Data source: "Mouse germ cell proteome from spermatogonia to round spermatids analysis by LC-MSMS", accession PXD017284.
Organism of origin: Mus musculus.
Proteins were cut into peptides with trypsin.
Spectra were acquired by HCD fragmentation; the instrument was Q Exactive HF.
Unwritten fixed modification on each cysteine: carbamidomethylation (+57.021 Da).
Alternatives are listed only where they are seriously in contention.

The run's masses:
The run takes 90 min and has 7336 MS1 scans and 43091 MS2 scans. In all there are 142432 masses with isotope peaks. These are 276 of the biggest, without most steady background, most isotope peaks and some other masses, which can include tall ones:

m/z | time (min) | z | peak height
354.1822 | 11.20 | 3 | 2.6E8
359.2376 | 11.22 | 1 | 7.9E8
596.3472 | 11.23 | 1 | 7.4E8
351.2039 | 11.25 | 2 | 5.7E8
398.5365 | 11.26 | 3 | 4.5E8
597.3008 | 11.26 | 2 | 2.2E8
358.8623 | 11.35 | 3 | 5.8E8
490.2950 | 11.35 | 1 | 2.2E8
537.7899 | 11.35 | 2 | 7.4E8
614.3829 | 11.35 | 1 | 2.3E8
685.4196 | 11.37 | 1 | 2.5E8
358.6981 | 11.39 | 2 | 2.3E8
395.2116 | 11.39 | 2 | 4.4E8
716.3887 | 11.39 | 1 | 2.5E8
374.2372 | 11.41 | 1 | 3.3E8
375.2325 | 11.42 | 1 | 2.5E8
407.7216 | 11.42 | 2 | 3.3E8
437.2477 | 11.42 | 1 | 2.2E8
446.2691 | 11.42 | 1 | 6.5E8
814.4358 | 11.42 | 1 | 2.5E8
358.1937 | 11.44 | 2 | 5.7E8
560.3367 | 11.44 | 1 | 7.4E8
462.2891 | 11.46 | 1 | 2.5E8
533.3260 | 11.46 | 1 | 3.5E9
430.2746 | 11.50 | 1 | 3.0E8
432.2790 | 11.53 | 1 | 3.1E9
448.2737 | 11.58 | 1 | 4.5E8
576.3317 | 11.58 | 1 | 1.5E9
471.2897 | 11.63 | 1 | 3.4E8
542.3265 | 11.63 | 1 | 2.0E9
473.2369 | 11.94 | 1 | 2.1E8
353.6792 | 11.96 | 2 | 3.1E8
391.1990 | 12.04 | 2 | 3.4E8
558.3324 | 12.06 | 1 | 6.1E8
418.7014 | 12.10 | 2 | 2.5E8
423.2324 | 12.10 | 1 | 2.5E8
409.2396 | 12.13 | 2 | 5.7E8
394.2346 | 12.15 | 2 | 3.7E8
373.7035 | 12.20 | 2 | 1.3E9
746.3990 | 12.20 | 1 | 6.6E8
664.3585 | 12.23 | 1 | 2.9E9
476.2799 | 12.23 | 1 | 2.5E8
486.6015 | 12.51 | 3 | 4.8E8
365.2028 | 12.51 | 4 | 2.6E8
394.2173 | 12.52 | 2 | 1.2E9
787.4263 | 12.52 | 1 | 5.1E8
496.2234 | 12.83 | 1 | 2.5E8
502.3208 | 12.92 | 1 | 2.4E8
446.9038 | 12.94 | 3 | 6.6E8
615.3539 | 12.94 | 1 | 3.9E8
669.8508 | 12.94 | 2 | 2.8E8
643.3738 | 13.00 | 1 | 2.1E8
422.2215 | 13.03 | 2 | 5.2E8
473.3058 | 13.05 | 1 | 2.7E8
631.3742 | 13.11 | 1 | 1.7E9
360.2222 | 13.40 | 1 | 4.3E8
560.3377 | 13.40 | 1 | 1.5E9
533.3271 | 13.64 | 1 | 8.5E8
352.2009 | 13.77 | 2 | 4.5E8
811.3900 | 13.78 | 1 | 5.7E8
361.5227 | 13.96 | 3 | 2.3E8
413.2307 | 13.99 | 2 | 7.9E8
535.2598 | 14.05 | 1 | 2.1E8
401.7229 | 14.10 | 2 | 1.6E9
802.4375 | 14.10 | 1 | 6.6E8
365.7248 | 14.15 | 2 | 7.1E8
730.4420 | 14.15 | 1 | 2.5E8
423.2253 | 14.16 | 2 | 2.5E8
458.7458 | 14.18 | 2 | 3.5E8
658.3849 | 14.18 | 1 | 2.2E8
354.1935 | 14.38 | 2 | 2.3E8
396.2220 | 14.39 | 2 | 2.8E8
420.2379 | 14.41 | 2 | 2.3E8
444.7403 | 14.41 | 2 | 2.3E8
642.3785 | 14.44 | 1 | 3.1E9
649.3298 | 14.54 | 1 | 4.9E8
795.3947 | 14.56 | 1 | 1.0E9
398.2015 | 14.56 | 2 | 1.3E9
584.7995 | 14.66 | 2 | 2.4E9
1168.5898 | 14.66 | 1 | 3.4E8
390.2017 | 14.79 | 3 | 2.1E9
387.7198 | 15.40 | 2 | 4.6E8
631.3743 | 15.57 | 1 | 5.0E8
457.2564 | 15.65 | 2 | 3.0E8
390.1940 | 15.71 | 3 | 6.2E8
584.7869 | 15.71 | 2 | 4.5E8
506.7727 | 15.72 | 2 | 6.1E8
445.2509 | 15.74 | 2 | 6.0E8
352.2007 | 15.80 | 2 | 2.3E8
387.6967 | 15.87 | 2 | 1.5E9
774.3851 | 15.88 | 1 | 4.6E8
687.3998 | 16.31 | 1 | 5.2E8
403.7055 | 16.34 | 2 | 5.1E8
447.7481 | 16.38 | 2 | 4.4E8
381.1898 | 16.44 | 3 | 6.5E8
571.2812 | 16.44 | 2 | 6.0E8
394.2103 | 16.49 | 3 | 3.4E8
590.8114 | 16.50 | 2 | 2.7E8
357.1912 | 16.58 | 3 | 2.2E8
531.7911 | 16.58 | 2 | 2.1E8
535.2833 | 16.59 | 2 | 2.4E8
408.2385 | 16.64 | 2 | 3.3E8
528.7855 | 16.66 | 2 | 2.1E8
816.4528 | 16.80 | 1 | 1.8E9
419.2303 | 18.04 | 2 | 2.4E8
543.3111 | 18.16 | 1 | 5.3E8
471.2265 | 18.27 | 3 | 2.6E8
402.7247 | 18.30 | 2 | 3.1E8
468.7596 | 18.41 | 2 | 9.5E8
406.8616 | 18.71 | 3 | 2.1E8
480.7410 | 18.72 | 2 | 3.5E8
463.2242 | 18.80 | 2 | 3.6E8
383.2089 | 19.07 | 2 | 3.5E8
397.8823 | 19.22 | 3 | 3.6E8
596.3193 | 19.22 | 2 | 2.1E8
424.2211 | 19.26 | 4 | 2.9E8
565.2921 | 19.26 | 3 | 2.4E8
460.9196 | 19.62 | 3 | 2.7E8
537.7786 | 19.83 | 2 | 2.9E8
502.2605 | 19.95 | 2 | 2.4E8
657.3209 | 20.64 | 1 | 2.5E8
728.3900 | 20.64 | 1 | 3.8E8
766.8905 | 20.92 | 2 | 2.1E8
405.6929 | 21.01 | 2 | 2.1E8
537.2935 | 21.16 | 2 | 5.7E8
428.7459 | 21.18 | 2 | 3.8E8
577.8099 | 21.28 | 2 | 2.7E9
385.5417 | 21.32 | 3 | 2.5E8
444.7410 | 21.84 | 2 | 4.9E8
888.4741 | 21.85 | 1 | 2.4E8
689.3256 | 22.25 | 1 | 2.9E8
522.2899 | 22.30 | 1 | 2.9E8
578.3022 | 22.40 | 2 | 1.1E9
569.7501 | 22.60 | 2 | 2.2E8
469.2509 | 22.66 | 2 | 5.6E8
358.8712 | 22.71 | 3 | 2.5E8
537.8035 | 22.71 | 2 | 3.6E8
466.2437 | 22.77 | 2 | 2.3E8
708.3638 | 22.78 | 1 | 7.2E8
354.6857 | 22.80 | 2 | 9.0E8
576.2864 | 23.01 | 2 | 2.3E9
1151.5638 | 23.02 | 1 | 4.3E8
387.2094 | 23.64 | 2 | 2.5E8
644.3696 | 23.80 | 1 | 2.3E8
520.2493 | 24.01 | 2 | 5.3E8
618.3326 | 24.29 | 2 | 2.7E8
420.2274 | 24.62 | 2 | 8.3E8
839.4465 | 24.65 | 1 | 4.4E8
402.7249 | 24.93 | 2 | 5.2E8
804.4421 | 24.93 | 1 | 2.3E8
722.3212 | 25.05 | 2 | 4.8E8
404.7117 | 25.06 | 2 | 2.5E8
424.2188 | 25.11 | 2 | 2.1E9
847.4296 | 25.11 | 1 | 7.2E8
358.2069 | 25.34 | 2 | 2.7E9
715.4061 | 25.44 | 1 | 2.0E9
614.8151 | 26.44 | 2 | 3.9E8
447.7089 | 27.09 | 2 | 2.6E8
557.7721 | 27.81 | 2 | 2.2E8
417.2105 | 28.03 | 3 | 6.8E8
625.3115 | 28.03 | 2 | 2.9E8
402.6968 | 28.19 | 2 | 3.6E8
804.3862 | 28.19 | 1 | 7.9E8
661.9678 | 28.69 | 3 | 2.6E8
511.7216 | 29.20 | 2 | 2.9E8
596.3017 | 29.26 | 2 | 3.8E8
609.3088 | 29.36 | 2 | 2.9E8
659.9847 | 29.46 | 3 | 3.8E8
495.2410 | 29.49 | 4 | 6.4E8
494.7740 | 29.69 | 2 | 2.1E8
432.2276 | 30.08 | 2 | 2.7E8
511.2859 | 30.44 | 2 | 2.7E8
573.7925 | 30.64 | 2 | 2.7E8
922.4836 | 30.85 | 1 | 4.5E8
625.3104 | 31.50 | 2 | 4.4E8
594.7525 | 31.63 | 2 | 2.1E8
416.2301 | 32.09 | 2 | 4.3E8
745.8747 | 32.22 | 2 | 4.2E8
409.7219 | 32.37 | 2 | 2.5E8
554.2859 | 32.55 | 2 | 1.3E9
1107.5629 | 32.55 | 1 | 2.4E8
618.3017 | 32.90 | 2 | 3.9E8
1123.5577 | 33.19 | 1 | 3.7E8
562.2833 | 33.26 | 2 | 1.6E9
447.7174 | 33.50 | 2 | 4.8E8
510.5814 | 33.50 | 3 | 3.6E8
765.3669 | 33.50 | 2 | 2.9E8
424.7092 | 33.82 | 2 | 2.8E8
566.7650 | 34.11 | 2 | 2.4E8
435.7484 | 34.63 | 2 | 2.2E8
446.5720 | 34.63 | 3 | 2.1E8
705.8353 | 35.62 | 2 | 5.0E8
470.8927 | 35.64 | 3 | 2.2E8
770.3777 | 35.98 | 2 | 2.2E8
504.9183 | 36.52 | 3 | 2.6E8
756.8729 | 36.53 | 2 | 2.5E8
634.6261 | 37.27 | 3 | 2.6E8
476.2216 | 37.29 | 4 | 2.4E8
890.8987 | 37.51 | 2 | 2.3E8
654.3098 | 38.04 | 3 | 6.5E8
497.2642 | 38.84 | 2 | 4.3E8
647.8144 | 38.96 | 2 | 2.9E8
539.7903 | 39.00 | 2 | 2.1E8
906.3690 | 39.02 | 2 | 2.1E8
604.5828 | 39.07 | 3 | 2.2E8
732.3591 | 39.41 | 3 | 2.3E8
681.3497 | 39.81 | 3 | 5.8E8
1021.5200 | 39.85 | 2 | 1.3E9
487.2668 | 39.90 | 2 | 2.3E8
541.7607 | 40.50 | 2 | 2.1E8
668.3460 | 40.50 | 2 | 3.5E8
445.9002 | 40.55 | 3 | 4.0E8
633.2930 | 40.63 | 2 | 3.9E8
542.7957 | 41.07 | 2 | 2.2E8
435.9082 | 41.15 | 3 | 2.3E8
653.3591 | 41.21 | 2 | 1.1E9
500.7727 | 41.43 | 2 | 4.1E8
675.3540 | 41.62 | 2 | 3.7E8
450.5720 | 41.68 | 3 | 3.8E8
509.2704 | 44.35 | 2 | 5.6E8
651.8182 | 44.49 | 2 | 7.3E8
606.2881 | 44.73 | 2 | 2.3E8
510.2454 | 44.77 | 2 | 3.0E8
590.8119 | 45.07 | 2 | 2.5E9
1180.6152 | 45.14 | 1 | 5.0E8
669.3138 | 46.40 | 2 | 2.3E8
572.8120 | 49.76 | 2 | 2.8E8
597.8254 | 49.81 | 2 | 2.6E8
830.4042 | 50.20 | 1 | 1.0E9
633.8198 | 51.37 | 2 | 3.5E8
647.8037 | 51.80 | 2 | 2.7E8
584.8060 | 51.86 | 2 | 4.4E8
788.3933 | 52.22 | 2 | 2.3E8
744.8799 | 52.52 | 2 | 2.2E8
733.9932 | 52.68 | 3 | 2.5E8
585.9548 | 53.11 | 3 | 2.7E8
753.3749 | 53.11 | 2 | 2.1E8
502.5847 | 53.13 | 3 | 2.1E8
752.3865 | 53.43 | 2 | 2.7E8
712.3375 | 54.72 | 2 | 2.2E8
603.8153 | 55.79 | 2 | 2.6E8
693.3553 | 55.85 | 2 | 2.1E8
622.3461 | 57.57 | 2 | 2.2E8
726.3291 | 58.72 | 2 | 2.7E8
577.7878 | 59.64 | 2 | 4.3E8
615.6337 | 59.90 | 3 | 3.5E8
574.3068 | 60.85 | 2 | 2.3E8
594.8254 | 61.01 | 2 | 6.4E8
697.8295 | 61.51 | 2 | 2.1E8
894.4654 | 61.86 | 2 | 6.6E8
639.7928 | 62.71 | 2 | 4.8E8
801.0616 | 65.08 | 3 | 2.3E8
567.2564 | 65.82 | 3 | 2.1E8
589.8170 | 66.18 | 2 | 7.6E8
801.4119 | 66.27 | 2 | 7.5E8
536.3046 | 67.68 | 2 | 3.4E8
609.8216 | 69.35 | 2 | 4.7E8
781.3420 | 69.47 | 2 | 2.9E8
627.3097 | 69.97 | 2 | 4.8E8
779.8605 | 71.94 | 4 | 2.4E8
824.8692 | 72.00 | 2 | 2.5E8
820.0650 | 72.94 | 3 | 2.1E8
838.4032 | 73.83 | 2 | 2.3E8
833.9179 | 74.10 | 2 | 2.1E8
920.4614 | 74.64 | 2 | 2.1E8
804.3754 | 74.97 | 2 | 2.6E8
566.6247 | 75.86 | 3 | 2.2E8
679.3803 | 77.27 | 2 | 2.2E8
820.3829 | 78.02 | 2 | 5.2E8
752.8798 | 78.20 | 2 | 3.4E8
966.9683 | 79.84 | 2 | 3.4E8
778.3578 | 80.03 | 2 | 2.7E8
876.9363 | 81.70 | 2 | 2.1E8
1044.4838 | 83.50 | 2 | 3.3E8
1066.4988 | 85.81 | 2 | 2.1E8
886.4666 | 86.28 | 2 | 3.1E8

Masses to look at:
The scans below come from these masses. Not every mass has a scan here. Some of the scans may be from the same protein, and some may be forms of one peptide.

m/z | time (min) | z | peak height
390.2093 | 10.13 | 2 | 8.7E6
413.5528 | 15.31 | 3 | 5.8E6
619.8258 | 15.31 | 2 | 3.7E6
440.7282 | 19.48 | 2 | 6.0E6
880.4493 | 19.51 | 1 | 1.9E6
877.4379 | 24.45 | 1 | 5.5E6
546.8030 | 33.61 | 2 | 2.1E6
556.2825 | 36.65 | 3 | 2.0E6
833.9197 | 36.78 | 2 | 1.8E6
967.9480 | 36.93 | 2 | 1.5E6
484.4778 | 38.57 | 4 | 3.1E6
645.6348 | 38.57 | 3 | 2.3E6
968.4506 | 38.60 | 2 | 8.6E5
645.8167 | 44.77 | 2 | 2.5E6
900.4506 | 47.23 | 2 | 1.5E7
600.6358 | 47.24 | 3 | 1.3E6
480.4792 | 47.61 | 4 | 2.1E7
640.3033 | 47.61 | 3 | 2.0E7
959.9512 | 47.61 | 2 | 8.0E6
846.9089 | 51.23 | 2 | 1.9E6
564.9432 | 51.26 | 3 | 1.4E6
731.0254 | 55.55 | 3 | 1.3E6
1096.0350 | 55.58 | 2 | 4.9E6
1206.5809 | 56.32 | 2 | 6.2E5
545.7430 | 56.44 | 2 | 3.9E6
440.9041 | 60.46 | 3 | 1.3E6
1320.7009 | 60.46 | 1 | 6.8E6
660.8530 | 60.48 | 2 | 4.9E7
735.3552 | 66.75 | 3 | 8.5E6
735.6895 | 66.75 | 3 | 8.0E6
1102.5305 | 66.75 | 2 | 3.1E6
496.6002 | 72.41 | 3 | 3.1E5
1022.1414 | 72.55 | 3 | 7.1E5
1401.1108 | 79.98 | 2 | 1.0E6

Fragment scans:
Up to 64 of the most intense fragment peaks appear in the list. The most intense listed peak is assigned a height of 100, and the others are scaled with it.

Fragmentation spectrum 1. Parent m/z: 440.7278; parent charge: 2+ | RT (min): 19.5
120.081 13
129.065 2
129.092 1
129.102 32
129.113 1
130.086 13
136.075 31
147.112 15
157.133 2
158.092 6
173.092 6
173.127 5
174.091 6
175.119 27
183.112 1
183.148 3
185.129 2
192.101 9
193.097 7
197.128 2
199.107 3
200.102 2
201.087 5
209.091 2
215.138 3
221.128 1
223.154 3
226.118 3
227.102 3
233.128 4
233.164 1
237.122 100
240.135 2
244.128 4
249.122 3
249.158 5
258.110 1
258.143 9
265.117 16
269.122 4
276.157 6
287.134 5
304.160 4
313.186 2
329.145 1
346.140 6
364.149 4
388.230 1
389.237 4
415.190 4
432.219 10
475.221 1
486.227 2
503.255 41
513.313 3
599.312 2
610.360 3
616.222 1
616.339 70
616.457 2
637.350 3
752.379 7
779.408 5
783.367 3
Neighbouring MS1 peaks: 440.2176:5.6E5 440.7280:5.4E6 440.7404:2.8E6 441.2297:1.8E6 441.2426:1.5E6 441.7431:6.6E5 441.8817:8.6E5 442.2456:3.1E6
Peaks accounted for: y1 (175.119); y2 (304.160); y3 (432.219); y4 (503.255); y5 (616.339); y6 (779.408); b2 (265.117); y1-NH3 (158.092); y2-NH3 (287.134); y3-NH3 (415.190); y4-NH3 (486.227); y5-NH3 (599.312); a2 (237.122); int(LA-CO) (157.133); int(LA) (185.129); int(AQ) (200.102); int(QE) (258.110); int(LAQ) (313.186); int(AQE) (329.145); imm R (129.113); imm Y (136.075)
Match: TYLAQER
Reliability: 99%
Also possible: none found

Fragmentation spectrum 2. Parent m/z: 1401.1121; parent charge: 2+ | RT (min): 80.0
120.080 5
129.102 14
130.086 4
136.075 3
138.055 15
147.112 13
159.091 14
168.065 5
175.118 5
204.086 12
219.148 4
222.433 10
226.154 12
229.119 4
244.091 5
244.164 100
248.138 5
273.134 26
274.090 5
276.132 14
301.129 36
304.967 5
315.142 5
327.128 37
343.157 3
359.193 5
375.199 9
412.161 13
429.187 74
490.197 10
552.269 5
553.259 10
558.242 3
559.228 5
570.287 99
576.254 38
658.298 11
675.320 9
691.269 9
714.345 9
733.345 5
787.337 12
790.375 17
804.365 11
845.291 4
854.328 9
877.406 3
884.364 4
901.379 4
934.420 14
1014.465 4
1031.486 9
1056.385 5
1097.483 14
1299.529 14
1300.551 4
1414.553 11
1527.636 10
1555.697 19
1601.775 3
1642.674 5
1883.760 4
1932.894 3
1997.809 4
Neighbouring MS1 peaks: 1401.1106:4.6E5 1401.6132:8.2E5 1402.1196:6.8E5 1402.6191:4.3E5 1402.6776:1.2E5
Peaks accounted for: y1 (147.112); y2 (244.164); y3 (359.193); y5 (570.287); y6 (733.345); y7 (790.375); y8 (877.406); y9 (934.420); y10 (1097.483); y12 (1299.529); y13 (1414.553); y14 (1527.636); y15 (1642.674); b2 (301.129); b3 (429.187); b4 (576.254); b5 (675.320); b6 (804.365); b8 (1031.486); y1-H2O (129.102); y1-NH3 (130.086); y2-H2O (226.154); y5-H2O (552.269); y5-NH3 (553.259); b3-NH3 (412.161); b4-H2O (558.242); b4-NH3 (559.228); b5-NH3 (658.298); b6-NH3 (787.337); b7-NH3 (901.379); b8-NH3 (1014.465); a2 (273.134); int(VE) (229.119); int(EN) (244.091); int(QF-CO) (248.138); int(QF) (276.132); int(WQ) (315.142); int(PND) (327.128); int(VEN) (343.157); int(QFV) (375.199); imm F (120.080); imm Y (136.075); imm W (159.091)
Match: NWQFVENLQDLDSDYGSGYPNDPK
Reliability: 99%
Also possible: none found

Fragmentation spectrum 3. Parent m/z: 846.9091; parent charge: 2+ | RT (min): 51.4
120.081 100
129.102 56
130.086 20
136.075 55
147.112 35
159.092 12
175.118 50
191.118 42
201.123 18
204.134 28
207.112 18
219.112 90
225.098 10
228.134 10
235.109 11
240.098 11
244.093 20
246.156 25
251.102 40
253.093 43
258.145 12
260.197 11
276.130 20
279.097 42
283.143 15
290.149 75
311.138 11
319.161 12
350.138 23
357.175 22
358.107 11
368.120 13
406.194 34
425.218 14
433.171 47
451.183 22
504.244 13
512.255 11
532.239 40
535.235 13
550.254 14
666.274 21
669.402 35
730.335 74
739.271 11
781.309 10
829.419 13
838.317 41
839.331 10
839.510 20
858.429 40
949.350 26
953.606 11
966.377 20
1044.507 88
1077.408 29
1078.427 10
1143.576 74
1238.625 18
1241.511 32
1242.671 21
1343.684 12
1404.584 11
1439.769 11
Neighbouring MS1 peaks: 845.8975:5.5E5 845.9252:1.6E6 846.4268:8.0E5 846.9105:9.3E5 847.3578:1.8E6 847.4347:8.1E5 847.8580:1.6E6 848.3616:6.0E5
Peaks accounted for: y1 (175.118); y2 (246.156); y4 (504.244); y6 (730.335); y7 (858.429); y8 (1044.507); y9 (1143.576); y10 (1242.671); y11 (1343.684); b2 (279.097); b3 (350.138); b4 (451.183); b5 (550.254); b4-H2O (433.171); b5-H2O (532.239); a2 (251.102); imm Y (136.075); imm W (159.092)
Match: DYATVVWKPEEEAR
Reliability: 99%
Also possible: none found

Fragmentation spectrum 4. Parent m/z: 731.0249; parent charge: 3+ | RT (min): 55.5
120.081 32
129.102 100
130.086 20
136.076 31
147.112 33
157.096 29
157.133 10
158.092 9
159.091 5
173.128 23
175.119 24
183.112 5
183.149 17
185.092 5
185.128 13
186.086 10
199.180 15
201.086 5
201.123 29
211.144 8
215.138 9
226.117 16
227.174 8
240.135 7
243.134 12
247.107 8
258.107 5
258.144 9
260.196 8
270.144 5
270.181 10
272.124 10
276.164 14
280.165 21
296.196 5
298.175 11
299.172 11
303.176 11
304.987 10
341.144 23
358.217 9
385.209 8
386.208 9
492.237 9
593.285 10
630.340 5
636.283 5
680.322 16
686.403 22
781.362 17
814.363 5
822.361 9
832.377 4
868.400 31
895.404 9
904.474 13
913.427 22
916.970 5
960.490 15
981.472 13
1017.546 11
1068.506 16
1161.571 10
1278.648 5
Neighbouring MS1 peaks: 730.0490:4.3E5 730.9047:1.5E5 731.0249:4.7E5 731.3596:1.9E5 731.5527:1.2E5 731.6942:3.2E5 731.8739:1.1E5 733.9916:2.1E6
Peaks accounted for: y1 (175.119); y2 (276.164); y4 (492.237); y5 (593.285); y6 (680.322); y7 (781.362); y8 (868.400); y9 (981.472); y10 (1068.506); y12 (1278.648); b2 (185.128); b8 (814.363); b9 (913.427); y1-NH3 (158.092); b9-H2O (895.404); a2 (157.133); int(PIS-H2O) (280.165); int(PIS) (298.175); int(DPQ) (341.144)
Match: LASDPQDSVPISLSTSTSETR
Reliability: 99%
Also possible: none found

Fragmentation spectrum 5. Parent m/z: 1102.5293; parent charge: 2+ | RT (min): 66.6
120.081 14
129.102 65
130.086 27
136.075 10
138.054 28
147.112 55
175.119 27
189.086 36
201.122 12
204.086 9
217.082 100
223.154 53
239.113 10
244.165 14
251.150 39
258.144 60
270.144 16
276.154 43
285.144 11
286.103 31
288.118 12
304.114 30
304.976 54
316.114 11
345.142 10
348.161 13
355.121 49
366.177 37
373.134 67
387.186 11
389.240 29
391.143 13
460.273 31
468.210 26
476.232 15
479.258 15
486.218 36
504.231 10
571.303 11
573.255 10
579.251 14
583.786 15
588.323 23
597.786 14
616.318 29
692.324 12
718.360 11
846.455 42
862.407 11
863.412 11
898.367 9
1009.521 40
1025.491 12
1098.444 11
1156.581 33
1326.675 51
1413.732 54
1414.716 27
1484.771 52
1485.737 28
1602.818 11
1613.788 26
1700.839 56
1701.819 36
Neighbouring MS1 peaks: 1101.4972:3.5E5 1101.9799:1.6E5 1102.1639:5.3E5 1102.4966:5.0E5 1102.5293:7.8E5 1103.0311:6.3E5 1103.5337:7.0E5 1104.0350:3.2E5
Peaks accounted for: y1 (147.112); y2 (276.154); y3 (389.240); y4 (460.273); y6 (718.360); y7 (846.455); y8 (1009.521); y9 (1156.581); y11 (1326.675); y12 (1413.732); y13 (1484.771); y14 (1613.788); y15 (1700.839); b2 (217.082); b3 (304.114); b4 (391.143); b5 (504.231); y1-H2O (129.102); y1-NH3 (130.086); y2-H2O (258.144); y5-H2O (571.303); b3-H2O (286.103); b4-H2O (373.134); b5-H2O (486.218); b6-H2O (573.255); a2 (189.086); a5 (476.232); int(SL) (201.122); int(SEA) (288.118); int(EASG) (345.142); int(KEE) (387.186); imm F (120.081); imm Y (136.075)
Match: SESSLSEASGLFYKEEALEK
Reliability: 99%
Also possible: none found

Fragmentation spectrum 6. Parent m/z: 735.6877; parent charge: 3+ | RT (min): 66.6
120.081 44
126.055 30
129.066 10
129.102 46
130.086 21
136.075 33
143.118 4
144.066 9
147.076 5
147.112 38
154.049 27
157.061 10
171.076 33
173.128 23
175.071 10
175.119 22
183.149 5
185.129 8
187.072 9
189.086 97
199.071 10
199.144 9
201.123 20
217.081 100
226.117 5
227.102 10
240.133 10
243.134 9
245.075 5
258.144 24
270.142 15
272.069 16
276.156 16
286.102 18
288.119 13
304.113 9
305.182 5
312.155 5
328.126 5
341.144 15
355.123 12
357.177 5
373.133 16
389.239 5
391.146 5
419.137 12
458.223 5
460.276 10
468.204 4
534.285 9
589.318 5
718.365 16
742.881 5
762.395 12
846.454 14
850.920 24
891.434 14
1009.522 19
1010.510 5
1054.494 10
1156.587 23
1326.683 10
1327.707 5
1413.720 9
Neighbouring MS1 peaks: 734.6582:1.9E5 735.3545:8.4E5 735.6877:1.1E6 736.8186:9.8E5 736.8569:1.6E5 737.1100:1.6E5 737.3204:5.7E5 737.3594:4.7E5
Peaks accounted for: y1 (147.112); y2 (276.156); y3 (389.239); y4 (460.276); y5 (589.318); y6 (718.365); y7 (846.454); y8 (1009.522); y9 (1156.587); y11 (1326.683); y12 (1413.720); y13(2+) (742.881); y15(2+) (850.920); b2 (217.081); b3 (304.113); b4 (391.146); y1-H2O (129.102); y1-NH3 (130.086); y2-H2O (258.144); b2-H2O (199.071); b3-H2O (286.102); b4-H2O (373.133); a2 (189.086); int(SS-CO) (147.076); int(SS-H2O) (157.061); int(SL-CO) (173.128); int(SS) (175.071); int(AL) (185.129); int(SL) (201.123); int(LE) (243.134); int(SEA) (288.119); int(KEEA) (458.223); imm F (120.081); imm Y (136.075)
Match: SESSLSEASGLFYKEEALEK isolated at M+1
Reliability: 99%
Also possible: none found

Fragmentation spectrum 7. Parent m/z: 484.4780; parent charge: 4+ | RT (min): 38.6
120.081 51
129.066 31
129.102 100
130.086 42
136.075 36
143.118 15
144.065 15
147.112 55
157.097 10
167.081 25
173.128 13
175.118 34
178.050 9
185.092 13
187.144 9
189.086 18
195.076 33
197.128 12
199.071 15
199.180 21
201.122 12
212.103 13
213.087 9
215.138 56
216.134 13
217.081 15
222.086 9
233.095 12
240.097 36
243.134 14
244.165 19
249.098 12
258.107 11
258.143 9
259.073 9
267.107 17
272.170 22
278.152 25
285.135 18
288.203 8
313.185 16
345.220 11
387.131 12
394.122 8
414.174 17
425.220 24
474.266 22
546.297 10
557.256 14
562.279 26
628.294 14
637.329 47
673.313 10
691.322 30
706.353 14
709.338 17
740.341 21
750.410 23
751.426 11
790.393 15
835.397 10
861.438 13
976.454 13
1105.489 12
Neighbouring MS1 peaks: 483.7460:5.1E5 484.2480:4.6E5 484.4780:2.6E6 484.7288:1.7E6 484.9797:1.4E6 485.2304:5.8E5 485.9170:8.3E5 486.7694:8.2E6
Peaks accounted for: y1 (147.112); y2 (278.152); y3 (425.220); y4 (562.279); y5 (691.322); y6 (790.393); y8 (976.454); y9 (1105.489); y12(2+) (709.338); b2 (243.134); y1-H2O (129.102); y1-NH3 (130.086); y5-H2O (673.313); a2 (215.138); int(PSK) (313.185); int(EHF) (414.174); int(PSKED) (557.256); int(PSKEDA) (628.294); imm F (120.081)
Match: LEQM[+15.9949]PSKEDAVEHFMK
Reliability: 99%
Also possible: none found

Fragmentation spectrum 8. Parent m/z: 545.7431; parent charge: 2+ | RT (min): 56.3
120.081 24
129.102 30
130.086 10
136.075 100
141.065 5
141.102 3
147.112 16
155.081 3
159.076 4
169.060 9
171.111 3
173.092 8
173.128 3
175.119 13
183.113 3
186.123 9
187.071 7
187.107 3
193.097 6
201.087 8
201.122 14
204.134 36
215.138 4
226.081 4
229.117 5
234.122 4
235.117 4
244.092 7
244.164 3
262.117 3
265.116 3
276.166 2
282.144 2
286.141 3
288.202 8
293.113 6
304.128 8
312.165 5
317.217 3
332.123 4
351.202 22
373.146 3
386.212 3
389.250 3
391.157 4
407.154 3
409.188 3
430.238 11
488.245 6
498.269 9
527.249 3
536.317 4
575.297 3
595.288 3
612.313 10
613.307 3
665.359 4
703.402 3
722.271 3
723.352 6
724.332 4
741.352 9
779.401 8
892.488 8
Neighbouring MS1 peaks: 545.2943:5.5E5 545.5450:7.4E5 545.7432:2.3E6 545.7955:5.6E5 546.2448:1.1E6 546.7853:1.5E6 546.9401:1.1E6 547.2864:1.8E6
Peaks accounted for: y1 (147.112); y2 (204.134); y3 (351.202); y4 (498.269); y5 (612.313); y6 (741.352); b2 (187.071); y1-H2O (129.102); y1-NH3 (130.086); y2-H2O (186.123); y2-NH3 (187.107); y5-NH3 (595.288); y6-NH3 (724.332); b2-H2O (169.060); b3-H2O (332.123); b6-H2O (722.271); a2 (159.076); int(EN-H2O) (226.081); int(NF-CO) (234.122); int(EN) (244.092); int(NF) (262.117); int(YE-CO) (265.116); int(YE) (293.113); int(YEN) (407.154); int(NFF) (409.188); imm F (120.081); imm Y (136.075)
Match: EGYENFFGK
Reliability: 99%
Also possible: none found

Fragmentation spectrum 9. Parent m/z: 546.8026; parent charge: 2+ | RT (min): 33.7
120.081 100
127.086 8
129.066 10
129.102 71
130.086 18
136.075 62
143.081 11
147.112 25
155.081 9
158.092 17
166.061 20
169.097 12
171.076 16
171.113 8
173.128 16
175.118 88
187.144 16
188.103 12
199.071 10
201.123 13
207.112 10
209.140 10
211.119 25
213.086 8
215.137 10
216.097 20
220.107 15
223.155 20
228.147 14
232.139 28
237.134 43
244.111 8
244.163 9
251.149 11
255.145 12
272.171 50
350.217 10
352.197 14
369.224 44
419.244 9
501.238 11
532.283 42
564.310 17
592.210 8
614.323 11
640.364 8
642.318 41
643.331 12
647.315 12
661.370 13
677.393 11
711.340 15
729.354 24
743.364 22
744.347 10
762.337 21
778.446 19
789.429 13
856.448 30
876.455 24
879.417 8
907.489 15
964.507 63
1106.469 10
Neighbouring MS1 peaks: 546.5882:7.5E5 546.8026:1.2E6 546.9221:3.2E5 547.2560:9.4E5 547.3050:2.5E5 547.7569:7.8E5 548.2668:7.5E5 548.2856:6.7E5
Peaks accounted for: y1 (175.118); y4 (564.310); y5 (677.393); y6 (778.446); y7 (907.489); y8 (964.507); y1-NH3 (158.092); b2-NH3 (169.097); imm F (120.081)
Match: KGETIFIER
Reliability: 99%
Also possible: none found

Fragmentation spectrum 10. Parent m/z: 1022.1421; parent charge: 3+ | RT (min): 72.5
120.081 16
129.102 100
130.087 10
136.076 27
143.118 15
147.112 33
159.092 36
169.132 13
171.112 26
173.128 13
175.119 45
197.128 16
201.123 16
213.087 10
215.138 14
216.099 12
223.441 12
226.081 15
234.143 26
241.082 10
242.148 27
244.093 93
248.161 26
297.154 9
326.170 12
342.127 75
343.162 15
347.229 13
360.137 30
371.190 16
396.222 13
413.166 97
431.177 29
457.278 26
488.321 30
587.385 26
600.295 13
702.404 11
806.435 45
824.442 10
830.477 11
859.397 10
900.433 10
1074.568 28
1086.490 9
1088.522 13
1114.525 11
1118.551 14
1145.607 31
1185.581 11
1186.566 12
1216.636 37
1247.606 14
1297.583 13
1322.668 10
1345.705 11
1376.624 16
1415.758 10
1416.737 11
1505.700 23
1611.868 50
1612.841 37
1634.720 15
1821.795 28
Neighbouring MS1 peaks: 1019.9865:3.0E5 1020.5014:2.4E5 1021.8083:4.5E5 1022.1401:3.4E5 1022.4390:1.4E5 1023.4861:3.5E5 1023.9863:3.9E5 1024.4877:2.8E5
Peaks accounted for: y1 (175.119); y4 (488.321); y5 (587.385); y6 (702.404); y7 (830.477); y9 (1118.551); y10 (1247.606); y11 (1376.624); y12 (1505.700); y13 (1634.720); b2 (244.093); b3 (343.162); b5 (600.295); b2-H2O (226.081); b9-NH3 (1088.522); a2 (216.099); imm Y (136.076); imm W (159.092)
Match: ENVKEYLQTHWEEEECQQDVSLLR isolated at M+2
Reliability: 98%
Also possible: none found

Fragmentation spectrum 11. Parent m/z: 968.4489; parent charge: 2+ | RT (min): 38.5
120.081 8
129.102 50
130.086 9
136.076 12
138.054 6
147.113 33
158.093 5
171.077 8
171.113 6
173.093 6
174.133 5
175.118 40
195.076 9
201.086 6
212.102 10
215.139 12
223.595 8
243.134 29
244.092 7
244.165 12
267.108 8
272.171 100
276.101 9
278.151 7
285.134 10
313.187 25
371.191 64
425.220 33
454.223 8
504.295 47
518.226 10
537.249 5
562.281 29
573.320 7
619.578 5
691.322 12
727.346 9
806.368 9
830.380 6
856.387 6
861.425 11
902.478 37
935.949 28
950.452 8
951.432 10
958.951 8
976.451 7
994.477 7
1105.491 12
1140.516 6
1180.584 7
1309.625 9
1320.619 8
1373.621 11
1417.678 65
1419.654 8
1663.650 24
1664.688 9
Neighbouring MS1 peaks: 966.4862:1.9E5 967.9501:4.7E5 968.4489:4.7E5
Peaks accounted for: y1 (147.113); y2 (278.151); y3 (425.220); y4 (562.281); y5 (691.322); y7 (861.425); y8 (976.451); y9 (1105.491); y11 (1320.619); y12 (1417.678); b2 (243.134); b3 (371.191); b4 (518.226); b12 (1373.621); y1-H2O (129.102); y1-NH3 (130.086); b11-CH4SO (1180.584); b12-CH4SO (1309.625); a2 (215.139); precursor-CH4SO(2+) (935.949); precursor-H2O(2+) (958.951); int(PSK) (313.187); imm F (120.081)
Match: LEQM[+15.9949]PSKEDAVEHFMK isolated at M+1
Reliability: 99%
Also possible: none found

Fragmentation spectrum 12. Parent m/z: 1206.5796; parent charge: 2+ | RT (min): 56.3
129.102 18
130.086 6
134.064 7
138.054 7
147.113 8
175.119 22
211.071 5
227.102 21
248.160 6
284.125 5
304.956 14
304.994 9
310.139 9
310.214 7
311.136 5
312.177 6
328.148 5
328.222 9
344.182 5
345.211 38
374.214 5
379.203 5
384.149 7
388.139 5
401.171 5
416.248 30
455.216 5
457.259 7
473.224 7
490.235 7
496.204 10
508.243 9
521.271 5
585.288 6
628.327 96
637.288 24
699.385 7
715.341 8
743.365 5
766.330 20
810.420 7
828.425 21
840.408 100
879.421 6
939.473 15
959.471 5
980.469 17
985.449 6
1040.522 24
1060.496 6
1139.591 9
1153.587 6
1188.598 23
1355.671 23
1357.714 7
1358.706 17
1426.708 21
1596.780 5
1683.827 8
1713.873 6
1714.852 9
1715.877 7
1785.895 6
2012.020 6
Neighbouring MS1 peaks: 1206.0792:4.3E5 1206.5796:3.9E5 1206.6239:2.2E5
Peaks accounted for: y1 (147.113); y2 (248.160); y3 (345.211); y4 (416.248); y6 (628.327); y8 (840.408); y9 (939.473); y10 (1040.522); y11 (1139.591); y13 (1355.671); y14 (1426.708); y17 (1683.827); b5 (401.171); b11 (985.449); y1-H2O (129.102); y1-NH3 (130.086); b5-NH3 (384.149); int(PE) (227.102); int(PDA) (284.125); int(PDP) (310.139); int(PET) (328.148); int(PDPDA) (496.204); int(PETSGL) (585.288)
Match: ASGANPETSGLASEVTVPDPDAPTK isolated at M+1
Reliability: 99%
Also possible: none found

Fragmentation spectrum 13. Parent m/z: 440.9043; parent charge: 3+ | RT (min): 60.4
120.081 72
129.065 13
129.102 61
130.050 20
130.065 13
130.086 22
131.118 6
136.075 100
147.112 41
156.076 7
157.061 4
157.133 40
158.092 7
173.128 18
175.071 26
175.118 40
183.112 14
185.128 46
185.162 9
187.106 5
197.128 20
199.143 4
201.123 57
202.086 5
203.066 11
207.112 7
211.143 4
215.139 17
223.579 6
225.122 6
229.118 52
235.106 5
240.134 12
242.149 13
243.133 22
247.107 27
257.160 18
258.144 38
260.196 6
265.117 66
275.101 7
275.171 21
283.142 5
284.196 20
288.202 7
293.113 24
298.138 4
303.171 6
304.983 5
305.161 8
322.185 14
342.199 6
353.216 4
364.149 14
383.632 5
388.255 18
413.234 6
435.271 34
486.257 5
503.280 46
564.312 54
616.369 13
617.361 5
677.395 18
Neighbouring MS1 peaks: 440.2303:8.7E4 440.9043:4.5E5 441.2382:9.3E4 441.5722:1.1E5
Peaks accounted for: y1 (147.112); y2 (275.171); y3 (388.255); y4 (503.280); y5 (616.369); b2 (185.128); b3 (284.196); b4 (413.234); y1-H2O (129.102); y1-NH3 (130.086); y2-H2O (257.160); y2-NH3 (258.144); y4-NH3 (486.257); a2 (157.133); int(LVE) (342.199); imm Y (136.075)
Match: ALVEYEIDLQK
Reliability: 99%
Also possible: none found

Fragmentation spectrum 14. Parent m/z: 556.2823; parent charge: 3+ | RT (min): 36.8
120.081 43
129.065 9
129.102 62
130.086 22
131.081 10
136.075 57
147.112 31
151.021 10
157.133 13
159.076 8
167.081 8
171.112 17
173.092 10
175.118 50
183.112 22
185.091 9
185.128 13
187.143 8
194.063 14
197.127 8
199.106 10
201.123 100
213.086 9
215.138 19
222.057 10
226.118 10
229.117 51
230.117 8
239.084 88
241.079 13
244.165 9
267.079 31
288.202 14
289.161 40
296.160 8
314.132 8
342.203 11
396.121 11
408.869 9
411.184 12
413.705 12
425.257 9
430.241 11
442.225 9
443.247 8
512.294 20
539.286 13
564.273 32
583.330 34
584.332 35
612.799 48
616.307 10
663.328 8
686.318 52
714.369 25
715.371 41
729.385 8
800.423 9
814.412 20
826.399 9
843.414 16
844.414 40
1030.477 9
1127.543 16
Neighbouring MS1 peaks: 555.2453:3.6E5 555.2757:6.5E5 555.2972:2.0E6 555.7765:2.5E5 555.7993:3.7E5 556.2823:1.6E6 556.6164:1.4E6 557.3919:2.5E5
Peaks accounted for: y1 (175.118); y2 (289.161); y6 (686.318); y7 (814.412); y9 (1030.477); y10 (1127.543); y10(2+) (564.273); y11(2+) (612.799); y12(2+) (663.328); b2 (229.117); b3 (342.203); b4 (443.247); a2 (201.123); int(TPP) (296.160); int(PTD) (314.132); int(PPTD) (411.184); int(PTDK) (442.225)
Match: DLLTPPTDKPGQDNR
Reliability: 99%
Also possible: none found

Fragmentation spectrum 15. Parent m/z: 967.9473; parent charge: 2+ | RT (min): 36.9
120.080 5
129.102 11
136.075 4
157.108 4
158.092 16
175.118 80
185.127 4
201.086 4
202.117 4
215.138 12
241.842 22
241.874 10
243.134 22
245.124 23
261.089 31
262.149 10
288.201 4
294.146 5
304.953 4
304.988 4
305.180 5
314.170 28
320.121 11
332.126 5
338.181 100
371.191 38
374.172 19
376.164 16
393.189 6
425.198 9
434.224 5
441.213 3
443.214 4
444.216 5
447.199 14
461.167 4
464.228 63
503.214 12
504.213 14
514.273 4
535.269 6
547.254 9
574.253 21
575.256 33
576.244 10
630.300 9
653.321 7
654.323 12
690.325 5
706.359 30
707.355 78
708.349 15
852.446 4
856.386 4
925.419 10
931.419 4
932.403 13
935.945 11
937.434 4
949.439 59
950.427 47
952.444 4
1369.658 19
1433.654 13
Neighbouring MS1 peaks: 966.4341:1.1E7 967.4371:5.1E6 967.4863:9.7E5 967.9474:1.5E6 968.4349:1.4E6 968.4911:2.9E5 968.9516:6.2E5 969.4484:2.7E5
Peaks accounted for: y2 (294.146); y3 (441.213); y12 (1433.654); b2 (243.134); b3 (371.191); y1-H2O (129.102); y4-CH4SO (514.273); y12-CH4SO (1369.658); b8-H2O (925.419); a2 (215.138); precursor-CH4SO(2+) (935.945); imm F (120.080)
Match: LEQMPSKEDAVEHFM[+15.9949]K
Reliability: 60%
Also possible: AEMEEALLESRTMHMR isolated at M+1 [15%]
More than one peptide fits the precursor and some of the fragments.

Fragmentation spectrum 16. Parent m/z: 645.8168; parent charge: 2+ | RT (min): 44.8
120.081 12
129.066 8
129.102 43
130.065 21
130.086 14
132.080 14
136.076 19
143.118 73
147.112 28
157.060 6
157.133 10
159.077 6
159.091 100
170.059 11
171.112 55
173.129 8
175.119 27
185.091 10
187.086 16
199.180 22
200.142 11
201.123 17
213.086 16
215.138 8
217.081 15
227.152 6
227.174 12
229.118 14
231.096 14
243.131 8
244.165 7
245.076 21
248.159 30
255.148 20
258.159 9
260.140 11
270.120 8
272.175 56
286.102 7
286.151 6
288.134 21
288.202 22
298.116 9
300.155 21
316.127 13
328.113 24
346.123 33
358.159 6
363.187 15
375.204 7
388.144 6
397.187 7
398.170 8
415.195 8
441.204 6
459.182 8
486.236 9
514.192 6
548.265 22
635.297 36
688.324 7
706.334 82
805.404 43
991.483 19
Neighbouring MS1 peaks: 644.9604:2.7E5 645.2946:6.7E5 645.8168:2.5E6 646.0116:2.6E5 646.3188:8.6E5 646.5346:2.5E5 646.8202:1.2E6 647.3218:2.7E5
Peaks accounted for: y1 (147.112); y2 (248.159); y3 (363.187); y5 (548.265); y6 (635.297); y7 (706.334); y8 (805.404); y9 (991.483); b2 (171.112); b3 (300.155); b4 (486.236); y1-H2O (129.102); y1-NH3 (130.086); y7-H2O (688.324); a2 (143.118); int(AS) (159.077); int(LE-CO) (215.138); int(DT) (217.081); int(LE) (243.131); int(EW-CO) (288.134); int(EW-H2O) (298.116); int(EW) (316.127); int(SGQD) (388.144); int(EWV-H2O) (397.187); int(EWV) (415.195); imm W (159.091)
Match: GLEWVASGQDTK
Reliability: 99%
Also possible: none found

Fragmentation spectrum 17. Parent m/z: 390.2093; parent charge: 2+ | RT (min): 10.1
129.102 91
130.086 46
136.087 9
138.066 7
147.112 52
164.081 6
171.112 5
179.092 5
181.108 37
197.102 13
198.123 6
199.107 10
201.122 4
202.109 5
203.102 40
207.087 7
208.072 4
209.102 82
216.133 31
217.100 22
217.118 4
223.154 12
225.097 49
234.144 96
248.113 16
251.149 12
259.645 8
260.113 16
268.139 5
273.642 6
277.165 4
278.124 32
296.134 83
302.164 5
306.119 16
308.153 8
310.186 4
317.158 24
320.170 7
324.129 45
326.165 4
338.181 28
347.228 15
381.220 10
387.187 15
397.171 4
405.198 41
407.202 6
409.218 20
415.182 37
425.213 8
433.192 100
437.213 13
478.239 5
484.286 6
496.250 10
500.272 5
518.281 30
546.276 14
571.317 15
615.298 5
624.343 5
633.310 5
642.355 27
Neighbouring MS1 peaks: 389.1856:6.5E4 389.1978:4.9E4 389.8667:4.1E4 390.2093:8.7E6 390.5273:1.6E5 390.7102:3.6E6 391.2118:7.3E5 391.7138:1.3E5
Peaks accounted for: y1 (147.112); y2 (234.144); y3 (347.228); y4 (484.286); y5 (571.317); y6 (642.355); b2 (209.102); b3 (296.134); b4 (433.192); b4(2+) (217.100); b5 (546.276); b5(2+) (273.642); b6 (633.310); b6(2+) (317.158); y1-H2O (129.102); y1-NH3 (130.086); y2-H2O (216.133); y2-NH3 (217.118); y6-H2O (624.343); b3-H2O (278.124); b4-H2O (415.182); b6-H2O (615.298); b6-H2O(2+) (308.153); a2 (181.108); a3 (268.139); a4 (405.198); a5 (518.281); int(SH-CO) (197.102); int(IS) (201.122); int(SH-H2O) (207.087); int(HI-CO) (223.154); int(SH) (225.097); int(HI) (251.149); int(SHI-H2O) (320.170); int(SHI) (338.181); int(ASHI) (409.218); int(SHIS) (425.213)
Match: HASHISK
Reliability: 99%
Also possible: none found

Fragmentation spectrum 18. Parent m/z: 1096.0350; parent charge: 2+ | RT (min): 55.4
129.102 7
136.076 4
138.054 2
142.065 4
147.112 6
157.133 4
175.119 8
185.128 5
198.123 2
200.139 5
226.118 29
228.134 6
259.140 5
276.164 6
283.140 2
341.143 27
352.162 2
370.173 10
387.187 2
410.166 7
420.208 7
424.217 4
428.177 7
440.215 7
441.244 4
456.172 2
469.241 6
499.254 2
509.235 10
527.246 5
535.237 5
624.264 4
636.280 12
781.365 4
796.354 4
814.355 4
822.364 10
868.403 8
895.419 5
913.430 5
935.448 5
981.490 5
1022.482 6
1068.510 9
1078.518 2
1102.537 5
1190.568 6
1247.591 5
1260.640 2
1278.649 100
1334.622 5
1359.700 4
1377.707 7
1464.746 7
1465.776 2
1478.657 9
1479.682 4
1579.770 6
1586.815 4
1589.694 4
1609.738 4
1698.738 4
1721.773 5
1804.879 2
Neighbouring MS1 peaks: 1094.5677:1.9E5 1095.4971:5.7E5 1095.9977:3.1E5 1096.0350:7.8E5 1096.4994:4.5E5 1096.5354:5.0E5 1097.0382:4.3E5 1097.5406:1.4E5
Same neutral mass as scan 4, in a different charge state and at about the same time. The peaks in common include that scan's b9, y1, y2, y7, y8, y9, y10 and y12.
Peaks accounted for: y1 (175.119); y2 (276.164); y7 (781.365); y8 (868.403); y9 (981.490); y10 (1068.510); y12 (1278.649); y13 (1377.707); y14 (1464.746); y15 (1579.770); y17 (1804.879); b2 (185.128); b4 (387.187); b8 (814.355); b9 (913.430); y2-NH3 (259.140); y12-H2O (1260.640); y13-H2O (1359.700); b8-H2O (796.354); b9-H2O (895.419); a2 (157.133); int(PQ-CO) (198.123); int(PQ) (226.118); int(DPQ) (341.143); int(SDPQ) (428.177); int(DPQD) (456.172); int(PQDSV) (527.246)
Match: LASDPQDSVPISLSTSTSETR
Reliability: 99%
Also possible: none found

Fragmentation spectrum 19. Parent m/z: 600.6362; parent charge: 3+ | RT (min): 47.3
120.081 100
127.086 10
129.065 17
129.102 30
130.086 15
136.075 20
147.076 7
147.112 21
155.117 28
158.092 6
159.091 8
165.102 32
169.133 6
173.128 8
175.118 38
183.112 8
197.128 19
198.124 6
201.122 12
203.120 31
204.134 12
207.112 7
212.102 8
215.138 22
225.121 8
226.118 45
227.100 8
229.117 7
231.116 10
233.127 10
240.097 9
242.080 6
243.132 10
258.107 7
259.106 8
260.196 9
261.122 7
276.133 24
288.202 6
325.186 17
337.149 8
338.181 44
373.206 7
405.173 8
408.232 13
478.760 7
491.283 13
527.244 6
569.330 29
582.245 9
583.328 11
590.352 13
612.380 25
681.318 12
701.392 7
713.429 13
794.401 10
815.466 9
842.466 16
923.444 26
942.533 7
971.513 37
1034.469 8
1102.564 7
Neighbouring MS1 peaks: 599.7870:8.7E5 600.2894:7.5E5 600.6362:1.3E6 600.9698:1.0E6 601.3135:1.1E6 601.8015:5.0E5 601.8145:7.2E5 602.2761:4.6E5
Peaks accounted for: y1 (147.112); y2 (204.134); y5 (491.283); y6 (590.352); y8 (815.466); y8(2+) (408.232); b2 (243.132); y1-H2O (129.102); y1-NH3 (130.086); y7-NH3 (701.392); b2-H2O (225.121); a2 (215.138)
Match: ELEPQVSDSPQVSSLGK
Reliability: 90%
Also possible: none found

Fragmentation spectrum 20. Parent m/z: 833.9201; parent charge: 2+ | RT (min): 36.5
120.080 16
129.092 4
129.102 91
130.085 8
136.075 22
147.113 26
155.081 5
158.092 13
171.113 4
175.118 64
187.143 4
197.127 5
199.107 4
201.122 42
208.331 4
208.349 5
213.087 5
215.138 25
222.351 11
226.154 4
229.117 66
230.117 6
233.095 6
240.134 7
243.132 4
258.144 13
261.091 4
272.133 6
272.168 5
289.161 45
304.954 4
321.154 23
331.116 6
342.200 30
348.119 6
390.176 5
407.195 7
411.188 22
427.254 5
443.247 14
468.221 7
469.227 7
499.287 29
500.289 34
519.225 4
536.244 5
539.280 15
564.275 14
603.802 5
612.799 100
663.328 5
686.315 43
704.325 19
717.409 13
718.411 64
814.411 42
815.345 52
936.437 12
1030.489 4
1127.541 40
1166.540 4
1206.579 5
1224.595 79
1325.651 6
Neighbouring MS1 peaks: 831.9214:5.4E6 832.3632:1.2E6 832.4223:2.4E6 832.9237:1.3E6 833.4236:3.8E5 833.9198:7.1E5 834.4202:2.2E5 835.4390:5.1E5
Same neutral mass as scan 14, at another charge and at about the same time. Shared peaks include that scan's y2, y6, y7, y9, y10, y10(2+), y11(2+) and y12(2+).
Peaks accounted for: y1 (175.118); y2 (289.161); y6 (686.315); y7 (814.411); y9 (1030.489); y10 (1127.541); y10(2+) (564.275); y11 (1224.595); y11(2+) (612.799); y12 (1325.651); y12(2+) (663.328); b2 (229.117); b3 (342.200); b4 (443.247); y1-NH3 (158.092); y2-NH3 (272.133); y11-H2O (1206.579); a2 (201.122); int(PG) (155.081); int(TP-CO) (171.113); int(LT-CO) (187.143); int(LT-H2O) (197.127); int(TP) (199.107); int(LT) (215.138); int(KP) (226.154); int(PPTD) (411.188); int(PPTDK) (539.280)
Match: DLLTPPTDKPGQDNR
Reliability: 99%
Also possible: none found

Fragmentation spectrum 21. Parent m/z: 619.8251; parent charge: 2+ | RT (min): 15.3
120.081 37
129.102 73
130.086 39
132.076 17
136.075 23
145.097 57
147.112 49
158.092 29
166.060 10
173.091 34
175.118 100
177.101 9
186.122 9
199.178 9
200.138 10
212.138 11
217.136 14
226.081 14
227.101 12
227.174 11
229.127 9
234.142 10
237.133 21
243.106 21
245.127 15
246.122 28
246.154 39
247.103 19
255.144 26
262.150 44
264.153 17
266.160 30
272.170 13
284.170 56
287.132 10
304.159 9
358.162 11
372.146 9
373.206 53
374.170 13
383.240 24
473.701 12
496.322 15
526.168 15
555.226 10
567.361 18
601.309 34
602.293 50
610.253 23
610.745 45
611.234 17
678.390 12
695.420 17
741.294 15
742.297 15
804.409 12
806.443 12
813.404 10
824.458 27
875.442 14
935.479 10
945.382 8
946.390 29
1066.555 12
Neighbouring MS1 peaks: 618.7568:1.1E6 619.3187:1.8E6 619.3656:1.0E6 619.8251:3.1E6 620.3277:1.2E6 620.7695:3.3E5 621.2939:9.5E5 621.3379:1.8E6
Peaks accounted for: y1 (147.112); y2 (284.170); y3 (383.240); y4 (496.322); y5 (567.361); y6 (695.420); y7 (824.458); y9 (1066.555); b2 (173.091); b3 (287.132); y1-H2O (129.102); y1-NH3 (130.086); y2-H2O (266.160); y6-NH3 (678.390); y7-H2O (806.443); y8-NH3 (935.479); a2 (145.097)
Match: TANQEQAIVHK
Reliability: 99%
Also possible: none found

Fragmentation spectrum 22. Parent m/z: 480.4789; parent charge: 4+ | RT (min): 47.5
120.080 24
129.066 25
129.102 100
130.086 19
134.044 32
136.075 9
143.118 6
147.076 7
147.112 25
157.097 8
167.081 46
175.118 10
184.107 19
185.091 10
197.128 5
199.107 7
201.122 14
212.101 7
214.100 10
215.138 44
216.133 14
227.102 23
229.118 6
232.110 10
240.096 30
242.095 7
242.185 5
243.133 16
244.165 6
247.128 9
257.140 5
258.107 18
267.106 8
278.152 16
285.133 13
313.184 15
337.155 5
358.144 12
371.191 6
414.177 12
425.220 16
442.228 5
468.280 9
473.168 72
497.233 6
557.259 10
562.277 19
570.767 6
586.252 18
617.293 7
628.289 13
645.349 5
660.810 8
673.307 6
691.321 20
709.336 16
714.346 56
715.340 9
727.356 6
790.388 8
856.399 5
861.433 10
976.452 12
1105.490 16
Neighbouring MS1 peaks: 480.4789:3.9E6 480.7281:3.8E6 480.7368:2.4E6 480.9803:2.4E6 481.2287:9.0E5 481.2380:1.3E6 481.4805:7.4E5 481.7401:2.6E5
Against scan 7, the neutral mass is about 16.00 Da lighter. Recurring here: that scan's y2, y3, y4, y5, y6, y8, y9 and y12(2+).
Peaks accounted for: y1 (147.112); y2 (278.152); y3 (425.220); y4 (562.277); y5 (691.321); y6 (790.388); y7 (861.433); y8 (976.452); y9 (1105.490); y10(2+) (617.293); y11(2+) (660.810); y12(2+) (709.336); b2 (243.133); b3 (371.191); y1-H2O (129.102); y1-NH3 (130.086); y5-H2O (673.307); y5-H2O(2+) (337.155); a2 (215.138); int(PSK) (313.184); int(EHF) (414.177); int(PSKE) (442.228); int(PSKEDA) (628.289); imm F (120.080)
Match: LEQMPSKEDAVEHFMK
Reliability: 99%
Also possible: none found

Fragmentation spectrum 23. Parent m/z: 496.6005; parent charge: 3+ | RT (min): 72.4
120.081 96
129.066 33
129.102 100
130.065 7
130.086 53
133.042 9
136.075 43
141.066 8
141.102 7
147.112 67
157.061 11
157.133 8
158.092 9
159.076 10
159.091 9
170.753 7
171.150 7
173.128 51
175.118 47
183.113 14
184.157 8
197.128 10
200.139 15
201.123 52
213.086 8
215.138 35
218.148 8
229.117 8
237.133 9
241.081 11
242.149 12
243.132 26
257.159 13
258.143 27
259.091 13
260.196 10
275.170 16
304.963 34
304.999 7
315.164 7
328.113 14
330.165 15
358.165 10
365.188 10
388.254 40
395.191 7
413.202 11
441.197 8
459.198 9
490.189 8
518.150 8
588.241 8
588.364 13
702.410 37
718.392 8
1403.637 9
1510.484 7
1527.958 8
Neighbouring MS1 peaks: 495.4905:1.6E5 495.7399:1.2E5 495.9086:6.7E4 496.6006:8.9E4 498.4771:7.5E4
Peaks accounted for: y1 (147.112); y2 (275.170); y3 (388.254); y5 (588.364); y6 (702.410); b2 (259.091); b5 (588.241); y1-H2O (129.102); y1-NH3 (130.086); y2-H2O (257.159); y2-NH3 (258.143); b2-H2O (241.081); b3-H2O (328.113); b4-H2O (441.197); int(NSI) (315.164); int(ESL) (330.165)
Match: EESLEVVNSILQK
Reliability: 99%
Also possible: none found

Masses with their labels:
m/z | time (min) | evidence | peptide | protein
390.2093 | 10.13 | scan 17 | HASHISK | Parp1
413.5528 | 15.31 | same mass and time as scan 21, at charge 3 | TANQEQAIVHK | Smyd5
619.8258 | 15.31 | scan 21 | TANQEQAIVHK | Smyd5
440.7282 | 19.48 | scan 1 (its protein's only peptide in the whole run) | TYLAQER | Suv39h2 (rests on one peptide)
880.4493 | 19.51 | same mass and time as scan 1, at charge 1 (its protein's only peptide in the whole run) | TYLAQER | Suv39h2 (rests on one peptide)
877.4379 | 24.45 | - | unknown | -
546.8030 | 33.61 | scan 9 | KGETIFIER | Smyd5
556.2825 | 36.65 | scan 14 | DLLTPPTDKPGQDNR | Kdm2a
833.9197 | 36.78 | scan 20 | DLLTPPTDKPGQDNR | Kdm2a
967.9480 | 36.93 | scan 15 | LEQMPSKEDAVEHFM[+15.9949]K (uncertain) | Parp1, if the peptide is right
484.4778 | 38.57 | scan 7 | LEQM[+15.9949]PSKEDAVEHFMK | Parp1
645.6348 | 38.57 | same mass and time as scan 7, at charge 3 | LEQM[+15.9949]PSKEDAVEHFMK | Parp1
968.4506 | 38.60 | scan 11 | LEQM[+15.9949]PSKEDAVEHFMK isolated at M+1 | Parp1
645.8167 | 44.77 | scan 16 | GLEWVASGQDTK | Fancg
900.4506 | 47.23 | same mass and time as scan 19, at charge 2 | ELEPQVSDSPQVSSLGK | Tex12
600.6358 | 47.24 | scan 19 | ELEPQVSDSPQVSSLGK | Tex12
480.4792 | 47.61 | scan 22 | LEQMPSKEDAVEHFMK | Parp1
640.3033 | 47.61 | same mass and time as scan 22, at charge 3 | LEQMPSKEDAVEHFMK | Parp1
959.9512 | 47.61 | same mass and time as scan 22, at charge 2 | LEQMPSKEDAVEHFMK | Parp1
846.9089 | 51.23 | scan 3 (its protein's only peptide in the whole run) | DYATVVWKPEEEAR | Cercam (rests on one peptide)
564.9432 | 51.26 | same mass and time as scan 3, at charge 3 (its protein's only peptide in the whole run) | DYATVVWKPEEEAR | Cercam (rests on one peptide)
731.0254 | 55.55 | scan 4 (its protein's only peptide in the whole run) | LASDPQDSVPISLSTSTSETR | Mzt2 (rests on one peptide)
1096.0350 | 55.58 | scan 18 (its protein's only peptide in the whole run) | LASDPQDSVPISLSTSTSETR | Mzt2 (rests on one peptide)
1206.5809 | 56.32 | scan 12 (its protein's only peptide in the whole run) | ASGANPETSGLASEVTVPDPDAPTK isolated at M+1 | Snapc2 (rests on one peptide)
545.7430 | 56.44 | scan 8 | EGYENFFGK | Nt5c3a
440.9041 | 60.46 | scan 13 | ALVEYEIDLQK | Parp1
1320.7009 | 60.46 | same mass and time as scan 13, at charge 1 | ALVEYEIDLQK | Parp1
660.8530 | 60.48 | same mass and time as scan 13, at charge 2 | ALVEYEIDLQK | Parp1
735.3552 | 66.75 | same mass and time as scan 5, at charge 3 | SESSLSEASGLFYKEEALEK | Tex12
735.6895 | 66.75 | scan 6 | SESSLSEASGLFYKEEALEK isolated at M+1 | Tex12
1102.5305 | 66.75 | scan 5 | SESSLSEASGLFYKEEALEK | Tex12
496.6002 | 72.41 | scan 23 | EESLEVVNSILQK | Nt5c3a
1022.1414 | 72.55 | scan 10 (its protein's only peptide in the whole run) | ENVKEYLQTHWEEEECQQDVSLLR isolated at M+2 | Enoph1 (rests on one peptide)
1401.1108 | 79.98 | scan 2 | NWQFVENLQDLDSDYGSGYPNDPK | Rnaseh2a

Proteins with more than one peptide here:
- Scans 5, 6 and 19: 2 peptides of Testis-expressed protein 12 (Tex12, Q9CR81). These scans cover residues 19-55 of its 123 residues.
- Scans 7, 11, 13, 17 and 22: 3 peptides of Poly [ADP-ribose] polymerase (Parp1, Q921K2). These scans cover residues 601-616, 685-695 and 934-940 of its 1014 residues. Scan 15 may belong here too.
- Scans 8 and 23: 2 peptides of Cytosolic 5'-nucleotidase 3A (Nt5c3a, Q9D020). These scans cover residues 178-186 and 317-329 of its 331 residues.
- Scans 9 and 21: 2 peptides of Protein-lysine N-trimethyltransferase SMYD5 (Smyd5, Q3TYX3). These scans cover residues 44-52 and 196-206 of its 416 residues.